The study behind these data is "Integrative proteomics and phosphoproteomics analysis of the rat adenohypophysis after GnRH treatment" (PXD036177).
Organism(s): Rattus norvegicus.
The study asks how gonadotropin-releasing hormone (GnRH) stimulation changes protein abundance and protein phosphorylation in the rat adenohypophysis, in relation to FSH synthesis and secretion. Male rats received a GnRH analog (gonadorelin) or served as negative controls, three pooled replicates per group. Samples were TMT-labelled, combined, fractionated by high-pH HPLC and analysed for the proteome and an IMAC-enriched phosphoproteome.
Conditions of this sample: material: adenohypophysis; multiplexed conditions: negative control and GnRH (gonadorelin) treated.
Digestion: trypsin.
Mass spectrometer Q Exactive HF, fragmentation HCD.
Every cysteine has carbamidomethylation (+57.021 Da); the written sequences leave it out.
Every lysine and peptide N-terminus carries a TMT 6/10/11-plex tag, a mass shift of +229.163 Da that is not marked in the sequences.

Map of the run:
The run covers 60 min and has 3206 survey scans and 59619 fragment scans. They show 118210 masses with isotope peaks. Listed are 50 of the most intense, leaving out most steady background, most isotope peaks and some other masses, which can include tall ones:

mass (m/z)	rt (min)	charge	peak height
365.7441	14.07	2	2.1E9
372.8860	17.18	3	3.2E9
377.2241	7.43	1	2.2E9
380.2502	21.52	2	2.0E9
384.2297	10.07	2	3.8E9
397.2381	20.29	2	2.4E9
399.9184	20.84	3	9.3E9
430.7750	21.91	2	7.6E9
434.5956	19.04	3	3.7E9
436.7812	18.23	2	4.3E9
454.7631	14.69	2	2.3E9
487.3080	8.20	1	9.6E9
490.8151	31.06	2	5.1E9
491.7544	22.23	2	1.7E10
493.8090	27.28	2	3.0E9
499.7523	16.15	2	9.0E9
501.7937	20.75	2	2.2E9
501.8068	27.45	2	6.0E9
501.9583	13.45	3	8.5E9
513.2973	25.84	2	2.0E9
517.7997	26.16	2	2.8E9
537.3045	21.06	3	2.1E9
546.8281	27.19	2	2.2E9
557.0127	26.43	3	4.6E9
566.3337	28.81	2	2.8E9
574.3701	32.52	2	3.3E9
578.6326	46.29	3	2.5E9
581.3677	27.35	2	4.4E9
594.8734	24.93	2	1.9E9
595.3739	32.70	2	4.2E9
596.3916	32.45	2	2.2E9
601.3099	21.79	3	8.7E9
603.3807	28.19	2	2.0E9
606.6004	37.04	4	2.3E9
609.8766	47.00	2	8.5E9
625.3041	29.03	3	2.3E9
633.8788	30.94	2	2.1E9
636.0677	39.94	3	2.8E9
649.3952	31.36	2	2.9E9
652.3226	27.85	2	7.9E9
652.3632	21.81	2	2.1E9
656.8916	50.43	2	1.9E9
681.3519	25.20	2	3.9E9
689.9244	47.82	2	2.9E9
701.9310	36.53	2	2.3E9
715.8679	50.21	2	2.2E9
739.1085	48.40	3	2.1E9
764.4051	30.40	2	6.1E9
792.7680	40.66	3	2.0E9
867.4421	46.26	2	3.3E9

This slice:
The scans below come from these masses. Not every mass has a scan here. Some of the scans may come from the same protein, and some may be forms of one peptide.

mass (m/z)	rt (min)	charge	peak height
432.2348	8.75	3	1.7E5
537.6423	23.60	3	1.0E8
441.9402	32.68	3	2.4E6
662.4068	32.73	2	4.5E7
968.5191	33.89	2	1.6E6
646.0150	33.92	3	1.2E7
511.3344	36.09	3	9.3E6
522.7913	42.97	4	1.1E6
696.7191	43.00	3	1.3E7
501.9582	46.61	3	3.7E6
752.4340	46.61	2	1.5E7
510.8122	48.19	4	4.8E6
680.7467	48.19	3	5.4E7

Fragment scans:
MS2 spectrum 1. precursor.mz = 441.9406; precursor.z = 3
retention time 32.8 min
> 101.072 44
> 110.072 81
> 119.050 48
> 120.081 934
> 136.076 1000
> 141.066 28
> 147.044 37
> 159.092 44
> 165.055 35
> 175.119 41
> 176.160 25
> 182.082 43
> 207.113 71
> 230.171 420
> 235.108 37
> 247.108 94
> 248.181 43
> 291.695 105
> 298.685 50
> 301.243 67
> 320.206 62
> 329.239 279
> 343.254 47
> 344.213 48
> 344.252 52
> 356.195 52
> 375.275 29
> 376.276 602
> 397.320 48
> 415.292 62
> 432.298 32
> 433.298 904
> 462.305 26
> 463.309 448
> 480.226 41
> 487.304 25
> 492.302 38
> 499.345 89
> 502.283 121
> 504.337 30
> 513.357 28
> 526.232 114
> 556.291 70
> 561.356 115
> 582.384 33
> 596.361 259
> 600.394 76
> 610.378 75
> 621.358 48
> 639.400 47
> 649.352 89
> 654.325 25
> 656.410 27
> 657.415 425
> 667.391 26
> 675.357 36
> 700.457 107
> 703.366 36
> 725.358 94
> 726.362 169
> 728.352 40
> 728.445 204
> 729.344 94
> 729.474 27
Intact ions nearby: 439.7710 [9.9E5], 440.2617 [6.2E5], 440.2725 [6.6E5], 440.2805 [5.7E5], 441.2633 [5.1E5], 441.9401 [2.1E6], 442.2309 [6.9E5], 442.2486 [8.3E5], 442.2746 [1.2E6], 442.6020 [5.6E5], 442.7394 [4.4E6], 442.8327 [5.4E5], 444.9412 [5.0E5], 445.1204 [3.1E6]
Peptide candidates:
1. VLGTGAYGK (confidence 0.99)
From: Ribosomal protein S6 kinase (Rps6ka5, A0A8I6A7D1)
Assigned peaks: 376.276 is y(1) +K; 433.298 is y(2) +G; 596.361 is y(3) +Y; 298.685 is y(3)^2; 329.239 is b(1) +V; 499.345 is b(3) +LG; 600.394 is b(4) +T; 657.415 is b(5) +G; 728.445 is b(6) +A; 582.384 is b(4)-18; 639.400 is b(5)-18; 301.243 is a(1); 700.457 is a(6); 207.113 is int. AY-28; 235.108 is int. AY; 136.076 is imm Y; 230.171 is whole tag

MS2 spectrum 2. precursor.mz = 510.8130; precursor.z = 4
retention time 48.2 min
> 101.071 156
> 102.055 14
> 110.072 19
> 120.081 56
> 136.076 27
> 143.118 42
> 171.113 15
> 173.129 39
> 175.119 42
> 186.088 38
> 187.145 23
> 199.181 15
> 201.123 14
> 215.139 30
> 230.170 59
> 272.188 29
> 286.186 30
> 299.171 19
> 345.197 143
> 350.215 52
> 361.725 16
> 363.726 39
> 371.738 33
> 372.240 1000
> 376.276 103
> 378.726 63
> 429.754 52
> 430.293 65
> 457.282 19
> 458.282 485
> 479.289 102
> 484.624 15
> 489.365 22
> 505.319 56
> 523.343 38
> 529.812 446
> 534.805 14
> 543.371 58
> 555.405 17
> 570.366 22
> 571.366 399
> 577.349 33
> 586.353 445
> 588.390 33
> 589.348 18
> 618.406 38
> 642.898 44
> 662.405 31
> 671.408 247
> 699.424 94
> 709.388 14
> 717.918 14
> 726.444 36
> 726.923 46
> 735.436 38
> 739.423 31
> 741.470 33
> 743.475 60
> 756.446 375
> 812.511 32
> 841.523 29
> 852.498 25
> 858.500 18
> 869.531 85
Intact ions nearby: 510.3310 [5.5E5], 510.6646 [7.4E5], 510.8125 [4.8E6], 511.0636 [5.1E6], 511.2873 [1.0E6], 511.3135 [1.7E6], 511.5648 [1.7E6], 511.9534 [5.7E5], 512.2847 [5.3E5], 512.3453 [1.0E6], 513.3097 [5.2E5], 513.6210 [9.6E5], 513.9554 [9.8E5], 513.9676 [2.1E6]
Peptide candidates:
1. DLIQGLLTVDPNKR (confidence 0.99)
From: Ribosomal protein S6 kinase (Rps6ka5, A0A8I6A7D1)
Assigned peaks: 175.119 is y(1) +R; 743.475 is y(4) +PNK; 372.240 is y(4)^2; 858.500 is y(5) +D; 429.754 is y(5)^2; 479.289 is y(6)^2 +V; 529.812 is y(7)^2 +T; 586.353 is y(8)^2 +L; 642.898 is y(9)^2 +L; 671.408 is y(10)^2 +G; 735.436 is y(11)^2 +Q; 345.197 is b(1) +D; 458.282 is b(2) +L; 571.366 is b(3) +I; 699.424 is b(4) +Q; 756.446 is b(5) +G; 869.531 is b(6) +L; 726.444 is y(4)-17; 363.726 is y(4)-17^2; 577.349 is y(8)-18^2; 662.405 is y(10)-18^2; 726.923 is y(11)-17^2; 739.423 is b(5)-17; 852.498 is b(6)-17; 543.371 is a(3); 143.118 is int. GL-28; 171.113 is int. GL; 173.129 is int. TV-28; 186.088 is int. QG; 187.145 is int. LT-28; 201.123 is int. TV; 215.139 is int. LT; 299.171 is int. IQG; 101.071 is imm Q; 230.170 is whole tag

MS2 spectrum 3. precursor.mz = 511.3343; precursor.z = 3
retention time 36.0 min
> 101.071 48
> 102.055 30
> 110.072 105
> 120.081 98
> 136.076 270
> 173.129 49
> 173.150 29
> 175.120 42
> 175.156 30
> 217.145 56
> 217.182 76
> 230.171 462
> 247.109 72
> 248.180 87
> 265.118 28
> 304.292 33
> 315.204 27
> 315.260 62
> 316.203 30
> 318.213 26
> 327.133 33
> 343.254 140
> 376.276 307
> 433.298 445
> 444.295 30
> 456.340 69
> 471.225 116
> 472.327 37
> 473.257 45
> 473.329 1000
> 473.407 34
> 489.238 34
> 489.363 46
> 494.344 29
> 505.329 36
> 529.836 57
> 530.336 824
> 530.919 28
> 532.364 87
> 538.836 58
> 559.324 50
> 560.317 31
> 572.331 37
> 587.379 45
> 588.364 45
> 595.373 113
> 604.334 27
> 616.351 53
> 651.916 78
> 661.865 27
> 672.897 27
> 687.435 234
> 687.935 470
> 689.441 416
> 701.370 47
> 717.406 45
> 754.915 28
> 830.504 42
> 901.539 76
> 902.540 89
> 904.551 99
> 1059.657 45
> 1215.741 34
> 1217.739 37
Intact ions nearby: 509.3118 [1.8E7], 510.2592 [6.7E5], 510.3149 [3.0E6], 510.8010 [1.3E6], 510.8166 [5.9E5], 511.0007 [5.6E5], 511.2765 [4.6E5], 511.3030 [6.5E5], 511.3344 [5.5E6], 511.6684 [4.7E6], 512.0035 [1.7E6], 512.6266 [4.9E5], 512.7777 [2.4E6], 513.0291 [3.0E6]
Peptide candidates:
1. LLMKDPK (confidence 0.99)
From: Ribosomal protein S6 kinase (Rps6ka5, A0A8I6A7D1)
Assigned peaks: 376.276 is y(1) +K; 473.329 is y(2) +P; 588.364 is y(3) +D; 538.836 is y(5)^2 +MK; 595.373 is y(6)^2 +L; 343.254 is b(1) +L; 456.340 is b(2) +L; 587.379 is b(3) +M; 1059.657 is b(5) +KD; 530.336 is b(5)^2; 315.260 is a(1); 505.329 is parent-18^3; 604.334 is int. MKD; 230.171 is whole tag

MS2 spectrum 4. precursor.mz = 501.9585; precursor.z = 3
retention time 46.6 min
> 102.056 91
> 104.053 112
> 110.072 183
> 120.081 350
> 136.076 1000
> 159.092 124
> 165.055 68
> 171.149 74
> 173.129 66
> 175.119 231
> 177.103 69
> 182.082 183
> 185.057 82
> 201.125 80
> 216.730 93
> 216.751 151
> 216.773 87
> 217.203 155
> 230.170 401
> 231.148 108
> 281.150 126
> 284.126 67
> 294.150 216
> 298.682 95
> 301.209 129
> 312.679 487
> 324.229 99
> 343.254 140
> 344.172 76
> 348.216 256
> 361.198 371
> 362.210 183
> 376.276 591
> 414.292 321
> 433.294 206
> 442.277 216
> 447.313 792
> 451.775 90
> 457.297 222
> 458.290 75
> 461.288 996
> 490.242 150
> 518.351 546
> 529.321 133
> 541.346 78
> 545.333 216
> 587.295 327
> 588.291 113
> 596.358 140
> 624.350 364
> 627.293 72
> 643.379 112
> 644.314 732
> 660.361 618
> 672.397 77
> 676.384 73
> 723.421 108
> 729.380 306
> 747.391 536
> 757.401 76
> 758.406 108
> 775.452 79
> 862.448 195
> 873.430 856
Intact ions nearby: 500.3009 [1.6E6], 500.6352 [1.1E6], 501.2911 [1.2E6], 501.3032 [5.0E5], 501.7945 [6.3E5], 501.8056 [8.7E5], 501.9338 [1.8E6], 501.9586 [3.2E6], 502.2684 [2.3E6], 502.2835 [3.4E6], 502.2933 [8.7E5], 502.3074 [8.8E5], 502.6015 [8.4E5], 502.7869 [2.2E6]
Peptide candidates:
1. INWDDLAAK (confidence 0.99)
From: Ribosomal protein S6 kinase (Rps6ka5, A0A8I6A7D1)
Assigned peaks: 376.276 is y(1) +K; 447.313 is y(2) +A; 518.351 is y(3) +A; 343.254 is b(1) +I; 457.297 is b(2) +N; 643.379 is b(3) +W; 758.406 is b(4) +D; 873.430 is b(5) +D; 159.092 is imm W; 230.170 is whole tag
Further peaks fit a co-eluting peptide: ALMDSLGPEWR/3 at m/z 501.93, with 175.119 is y(1); 361.198 is y(2); 414.292 is b(2); 490.242 is y(3); 545.333 is b(3); 587.295 is y(4); 644.314 is y(5); 660.361 is b(4); 747.391 is b(5); 757.401 is y(6)

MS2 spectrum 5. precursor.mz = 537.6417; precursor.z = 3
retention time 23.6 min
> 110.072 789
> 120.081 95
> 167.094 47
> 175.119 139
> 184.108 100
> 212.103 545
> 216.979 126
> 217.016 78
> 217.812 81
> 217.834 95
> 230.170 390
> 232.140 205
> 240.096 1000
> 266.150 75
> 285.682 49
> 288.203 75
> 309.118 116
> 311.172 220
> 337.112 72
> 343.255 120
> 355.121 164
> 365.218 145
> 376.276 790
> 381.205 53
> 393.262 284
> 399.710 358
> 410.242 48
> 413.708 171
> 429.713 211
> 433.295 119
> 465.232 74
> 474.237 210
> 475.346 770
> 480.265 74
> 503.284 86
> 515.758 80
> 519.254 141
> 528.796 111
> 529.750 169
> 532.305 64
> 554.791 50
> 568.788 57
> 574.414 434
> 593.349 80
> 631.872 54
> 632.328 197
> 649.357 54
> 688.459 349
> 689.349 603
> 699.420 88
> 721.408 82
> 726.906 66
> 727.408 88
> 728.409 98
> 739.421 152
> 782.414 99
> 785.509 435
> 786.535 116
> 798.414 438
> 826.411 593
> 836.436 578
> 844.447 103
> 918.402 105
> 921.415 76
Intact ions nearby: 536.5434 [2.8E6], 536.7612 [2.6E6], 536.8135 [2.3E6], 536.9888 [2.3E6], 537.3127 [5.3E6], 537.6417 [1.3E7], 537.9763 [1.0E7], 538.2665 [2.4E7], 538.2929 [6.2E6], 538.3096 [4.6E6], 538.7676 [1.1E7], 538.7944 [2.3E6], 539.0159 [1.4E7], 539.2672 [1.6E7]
Peptide candidates:
1. LCEGHPNVVK (confidence 0.99)
From: Ribosomal protein S6 kinase (Rps6ka5, A0A8I6A7D1)
Assigned peaks: 376.276 is y(1) +K; 475.346 is y(2) +V; 574.414 is y(3) +V; 688.459 is y(4) +N; 785.509 is y(5) +P; 393.262 is y(5)^2; 343.255 is b(1) +L; 503.284 is b(2) +C; 632.328 is b(3) +E; 689.349 is b(4) +G; 826.411 is b(5) +H; 413.708 is b(5)^2; 519.254 is b(7)^2 +PN; 568.788 is b(8)^2 +V; 798.414 is a(5); 184.108 is int. PN-28; 212.103 is int. PN; 311.172 is int. PNV; 410.242 is int. PNVV; 110.072 is imm H; 230.170 is whole tag

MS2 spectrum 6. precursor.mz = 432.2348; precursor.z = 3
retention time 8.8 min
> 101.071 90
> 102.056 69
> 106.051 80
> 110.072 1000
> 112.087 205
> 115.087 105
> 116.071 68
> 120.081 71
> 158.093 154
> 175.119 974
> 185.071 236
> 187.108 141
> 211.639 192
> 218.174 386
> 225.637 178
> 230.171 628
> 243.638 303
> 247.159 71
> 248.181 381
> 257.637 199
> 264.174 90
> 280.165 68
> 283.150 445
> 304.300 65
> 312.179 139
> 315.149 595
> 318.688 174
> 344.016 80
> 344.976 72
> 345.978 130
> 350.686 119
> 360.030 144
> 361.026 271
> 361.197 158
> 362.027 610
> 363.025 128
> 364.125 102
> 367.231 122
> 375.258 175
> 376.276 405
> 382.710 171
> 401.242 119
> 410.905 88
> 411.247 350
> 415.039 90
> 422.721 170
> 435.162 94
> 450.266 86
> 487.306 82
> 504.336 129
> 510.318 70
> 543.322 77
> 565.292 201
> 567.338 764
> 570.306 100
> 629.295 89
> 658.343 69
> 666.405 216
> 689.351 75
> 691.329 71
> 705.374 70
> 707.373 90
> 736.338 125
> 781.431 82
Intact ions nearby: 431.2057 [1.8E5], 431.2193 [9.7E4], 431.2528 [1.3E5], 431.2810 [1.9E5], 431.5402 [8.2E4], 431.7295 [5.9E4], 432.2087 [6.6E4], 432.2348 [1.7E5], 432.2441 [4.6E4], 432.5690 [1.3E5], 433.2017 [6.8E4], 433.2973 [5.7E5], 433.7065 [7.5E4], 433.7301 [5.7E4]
Peptide candidates:
1. M[Oxidation]HDVGVVHR (confidence 0.95)
From: Ribosomal protein S6 kinase (Rps6ka5, A0A8I6A7D1)
Assigned peaks: 175.119 is y(1) +R; 312.179 is y(2) +H; 411.247 is y(3) +V; 510.318 is y(4) +V; 567.338 is y(5) +G; 666.405 is y(6) +V; 781.431 is y(7) +D; 257.637 is b(2)^2 +M[Oxidation]H; 629.295 is b(3) +D; 315.149 is b(3)^2; 158.093 is y(1)-17; 382.710 is y(7)-17^2; 450.266 is b(2)-64; 565.292 is b(3)-64; 410.905 is parent-64^3; 110.072 is imm H; 112.087 is imm R-17; 230.171 is whole tag

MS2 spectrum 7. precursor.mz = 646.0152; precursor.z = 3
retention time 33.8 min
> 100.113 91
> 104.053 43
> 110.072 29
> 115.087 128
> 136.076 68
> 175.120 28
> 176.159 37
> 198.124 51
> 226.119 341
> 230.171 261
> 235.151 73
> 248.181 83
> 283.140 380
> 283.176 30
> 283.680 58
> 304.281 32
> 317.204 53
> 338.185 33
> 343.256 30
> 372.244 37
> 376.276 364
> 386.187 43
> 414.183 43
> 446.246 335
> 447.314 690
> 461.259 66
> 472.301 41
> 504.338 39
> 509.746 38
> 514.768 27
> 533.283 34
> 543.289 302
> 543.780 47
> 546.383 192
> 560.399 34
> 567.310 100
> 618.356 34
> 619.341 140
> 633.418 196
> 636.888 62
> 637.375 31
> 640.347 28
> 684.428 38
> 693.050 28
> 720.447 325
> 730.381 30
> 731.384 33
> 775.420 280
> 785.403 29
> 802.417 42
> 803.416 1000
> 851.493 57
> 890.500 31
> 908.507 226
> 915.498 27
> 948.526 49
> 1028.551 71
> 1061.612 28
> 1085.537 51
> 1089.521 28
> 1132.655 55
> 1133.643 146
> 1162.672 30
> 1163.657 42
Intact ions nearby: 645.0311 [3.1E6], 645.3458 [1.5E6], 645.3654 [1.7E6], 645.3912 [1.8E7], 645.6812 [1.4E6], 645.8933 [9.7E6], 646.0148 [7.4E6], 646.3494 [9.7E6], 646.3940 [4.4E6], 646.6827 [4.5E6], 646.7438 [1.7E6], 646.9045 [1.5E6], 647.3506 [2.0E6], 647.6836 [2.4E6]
Peptide candidates:
1. SEPPYPQGMSSVAK (confidence 0.99)
From: Ribosomal protein S6 kinase (Rps6ka5, A0A8I6A7D1)
Assigned peaks: 376.276 is y(1) +K; 447.314 is y(2) +A; 546.383 is y(3) +V; 633.418 is y(4) +S; 720.447 is y(5) +S; 851.493 is y(6) +M; 908.507 is y(7) +G; 567.310 is y(9)^2 +PQ; 317.204 is b(1) +S; 446.246 is b(2) +E; 640.347 is b(4) +PP; 803.416 is b(5) +Y; 1085.537 is b(8) +PQG; 890.500 is y(7)-18; 785.403 is b(5)-18; 775.420 is a(5); 198.124 is int. PQ-28; 226.119 is int. PQ; 283.140 is int. PQG; 414.183 is int. PQGM; 104.053 is imm M; 136.076 is imm Y; 230.171 is whole tag

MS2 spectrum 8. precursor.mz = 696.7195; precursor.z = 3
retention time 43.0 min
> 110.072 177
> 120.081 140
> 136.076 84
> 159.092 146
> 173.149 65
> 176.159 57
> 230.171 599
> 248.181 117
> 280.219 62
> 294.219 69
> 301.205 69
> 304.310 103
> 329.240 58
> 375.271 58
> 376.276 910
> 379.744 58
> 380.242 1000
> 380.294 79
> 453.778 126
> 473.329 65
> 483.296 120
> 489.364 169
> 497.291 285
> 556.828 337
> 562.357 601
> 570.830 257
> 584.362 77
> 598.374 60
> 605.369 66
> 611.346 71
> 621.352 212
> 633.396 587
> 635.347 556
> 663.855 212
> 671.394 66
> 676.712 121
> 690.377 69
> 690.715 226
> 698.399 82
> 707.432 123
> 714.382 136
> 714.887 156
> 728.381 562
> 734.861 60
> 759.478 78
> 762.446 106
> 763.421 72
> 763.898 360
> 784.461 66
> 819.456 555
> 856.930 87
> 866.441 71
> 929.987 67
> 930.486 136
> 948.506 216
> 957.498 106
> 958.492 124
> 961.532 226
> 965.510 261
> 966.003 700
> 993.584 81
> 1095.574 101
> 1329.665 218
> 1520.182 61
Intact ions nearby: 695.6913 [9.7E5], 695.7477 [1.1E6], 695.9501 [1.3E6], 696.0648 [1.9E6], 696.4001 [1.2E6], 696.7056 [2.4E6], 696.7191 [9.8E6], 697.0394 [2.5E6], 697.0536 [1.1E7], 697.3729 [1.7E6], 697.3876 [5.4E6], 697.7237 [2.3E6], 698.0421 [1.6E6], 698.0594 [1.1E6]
Peptide candidates:
1. KGDFSFEGEAWK (confidence 0.99)
From: Ribosomal protein S6 kinase (Rps6ka5, A0A8I6A7D1)
Assigned peaks: 376.276 is y(1) +K; 562.357 is y(2) +W; 633.396 is y(3) +A; 762.446 is y(4) +E; 819.456 is y(5) +G; 948.506 is y(6) +E; 1095.574 is y(7) +F; 1329.665 is y(9) +FS; 294.219 is b(1)^2 +K; 759.478 is b(3) +GD; 380.242 is b(3)^2; 453.778 is b(4)^2 +F; 993.584 is b(5) +S; 497.291 is b(5)^2; 570.830 is b(6)^2 +F; 635.347 is b(7)^2 +E; 663.855 is b(8)^2 +G; 728.381 is b(9)^2 +E; 763.898 is b(10)^2 +A; 856.930 is b(11)^2 +W; 930.486 is y(6)-18; 690.715 is parent-18^3; 120.081 is imm F; 159.092 is imm W; 230.171 is whole tag

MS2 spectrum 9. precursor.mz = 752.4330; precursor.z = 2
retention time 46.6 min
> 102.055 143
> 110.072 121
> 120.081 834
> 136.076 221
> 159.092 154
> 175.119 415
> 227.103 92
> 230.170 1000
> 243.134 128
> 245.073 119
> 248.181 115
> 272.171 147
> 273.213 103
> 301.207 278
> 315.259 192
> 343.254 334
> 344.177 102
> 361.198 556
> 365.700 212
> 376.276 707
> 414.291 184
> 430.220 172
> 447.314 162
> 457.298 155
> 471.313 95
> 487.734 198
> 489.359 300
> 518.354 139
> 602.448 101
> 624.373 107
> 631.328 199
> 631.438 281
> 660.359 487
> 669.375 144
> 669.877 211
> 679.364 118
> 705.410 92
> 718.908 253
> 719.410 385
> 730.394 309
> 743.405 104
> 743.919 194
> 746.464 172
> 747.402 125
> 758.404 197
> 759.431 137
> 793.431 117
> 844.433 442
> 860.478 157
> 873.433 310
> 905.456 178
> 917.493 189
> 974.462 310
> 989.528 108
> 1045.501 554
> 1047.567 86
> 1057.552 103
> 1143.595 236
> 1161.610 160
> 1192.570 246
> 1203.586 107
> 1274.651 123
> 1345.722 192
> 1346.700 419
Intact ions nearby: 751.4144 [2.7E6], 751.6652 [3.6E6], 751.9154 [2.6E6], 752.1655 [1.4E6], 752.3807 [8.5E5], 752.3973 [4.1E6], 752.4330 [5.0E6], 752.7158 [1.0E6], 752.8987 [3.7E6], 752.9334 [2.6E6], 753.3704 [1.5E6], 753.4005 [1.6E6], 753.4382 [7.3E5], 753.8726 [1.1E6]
Same neutral mass as scan 4, at another charge and at about the same time. Shared peaks include scan 4's b(1), b(2), b(4), b(5), y(1), y(2) and y(3).
Peptide candidates:
1. INWDDLAAK (confidence 0.99)
From: Ribosomal protein S6 kinase (Rps6ka5, A0A8I6A7D1)
Assigned peaks: 376.276 is y(1) +K; 447.314 is y(2) +A; 518.354 is y(3) +A; 631.438 is y(4) +L; 746.464 is y(5) +D; 1047.567 is y(7) +WD; 1161.610 is y(8) +N; 343.254 is b(1) +I; 457.298 is b(2) +N; 758.404 is b(4) +WD; 873.433 is b(5) +D; 1057.552 is b(7) +LA; 1143.595 is y(8)-18; 315.259 is a(1); 743.919 is parent-17^2; 159.092 is imm W; 230.170 is whole tag
Further peaks fit a co-eluting peptide: ALMDSLGPEWR/2 at m/z 752.40, with 175.119 is y(1); 361.198 is y(2); 414.291 is b(2); 660.359 is b(4); 844.433 is y(7); 860.478 is b(6); 917.493 is b(7); 1203.586 is y(10)

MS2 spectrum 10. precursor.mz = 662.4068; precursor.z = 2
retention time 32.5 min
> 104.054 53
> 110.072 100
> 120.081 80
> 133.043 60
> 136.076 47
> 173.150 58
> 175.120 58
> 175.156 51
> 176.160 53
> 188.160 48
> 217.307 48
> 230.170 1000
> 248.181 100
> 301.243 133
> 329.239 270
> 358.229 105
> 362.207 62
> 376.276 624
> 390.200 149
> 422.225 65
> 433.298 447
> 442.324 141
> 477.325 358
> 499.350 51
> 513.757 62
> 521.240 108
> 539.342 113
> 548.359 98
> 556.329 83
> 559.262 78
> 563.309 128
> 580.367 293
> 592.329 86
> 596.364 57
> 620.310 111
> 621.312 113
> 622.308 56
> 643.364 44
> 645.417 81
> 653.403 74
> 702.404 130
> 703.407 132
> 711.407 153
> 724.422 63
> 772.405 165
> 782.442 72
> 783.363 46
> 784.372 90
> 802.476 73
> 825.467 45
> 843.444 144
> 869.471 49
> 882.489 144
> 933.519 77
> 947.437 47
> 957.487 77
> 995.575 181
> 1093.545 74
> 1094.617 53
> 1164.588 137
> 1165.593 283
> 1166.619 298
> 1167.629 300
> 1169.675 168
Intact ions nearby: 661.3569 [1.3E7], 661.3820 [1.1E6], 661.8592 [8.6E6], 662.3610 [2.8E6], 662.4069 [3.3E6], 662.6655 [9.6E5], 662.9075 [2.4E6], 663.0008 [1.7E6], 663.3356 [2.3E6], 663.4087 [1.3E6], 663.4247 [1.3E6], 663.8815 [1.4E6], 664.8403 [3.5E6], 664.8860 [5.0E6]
Same neutral mass as scan 1, in a different charge state and at about the same time. Shared peaks include scan 1's b(1), b(3), y(1), y(2) and y(3).
Peptide candidates:
1. VLGTGAYGK (confidence 0.99)
From: Ribosomal protein S6 kinase (Rps6ka5, A0A8I6A7D1)
Assigned peaks: 376.276 is y(1) +K; 433.298 is y(2) +G; 596.364 is y(3) +Y; 724.422 is y(5) +GA; 825.467 is y(6) +T; 882.489 is y(7) +G; 995.575 is y(8) +L; 329.239 is b(1) +V; 442.324 is b(2) +L; 499.350 is b(3) +G; 301.243 is a(1); 653.403 is parent-18^2; 136.076 is imm Y; 230.170 is whole tag

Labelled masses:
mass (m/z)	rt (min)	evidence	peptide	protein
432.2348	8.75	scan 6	M[Oxidation]HDVGVVHR	Rps6ka5
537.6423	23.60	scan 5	LCEGHPNVVK	Rps6ka5
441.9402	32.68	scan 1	VLGTGAYGK	Rps6ka5
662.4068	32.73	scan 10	VLGTGAYGK	Rps6ka5
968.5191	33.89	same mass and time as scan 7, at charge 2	SEPPYPQGMSSVAK	Rps6ka5
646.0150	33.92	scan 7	SEPPYPQGMSSVAK	Rps6ka5
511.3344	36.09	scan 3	LLMKDPK	Rps6ka5
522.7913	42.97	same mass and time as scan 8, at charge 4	KGDFSFEGEAWK	Rps6ka5
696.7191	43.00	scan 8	KGDFSFEGEAWK	Rps6ka5
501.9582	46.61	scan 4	INWDDLAAK	Rps6ka5
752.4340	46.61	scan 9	INWDDLAAK	Rps6ka5
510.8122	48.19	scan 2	DLIQGLLTVDPNKR	Rps6ka5
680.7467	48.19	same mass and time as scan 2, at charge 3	DLIQGLLTVDPNKR	Rps6ka5

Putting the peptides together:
- Scans 1, 2, 3, 4, 5, 6, 7, 8, 9 and 10: 8 peptides of Ribosomal protein S6 kinase (Rps6ka5, A0A8I6A7D1). These scans cover residues 34-42, 254-267, 273-279, 301-309, 454-463, 515-523, 623-634 and 642-655 of its 779 residues.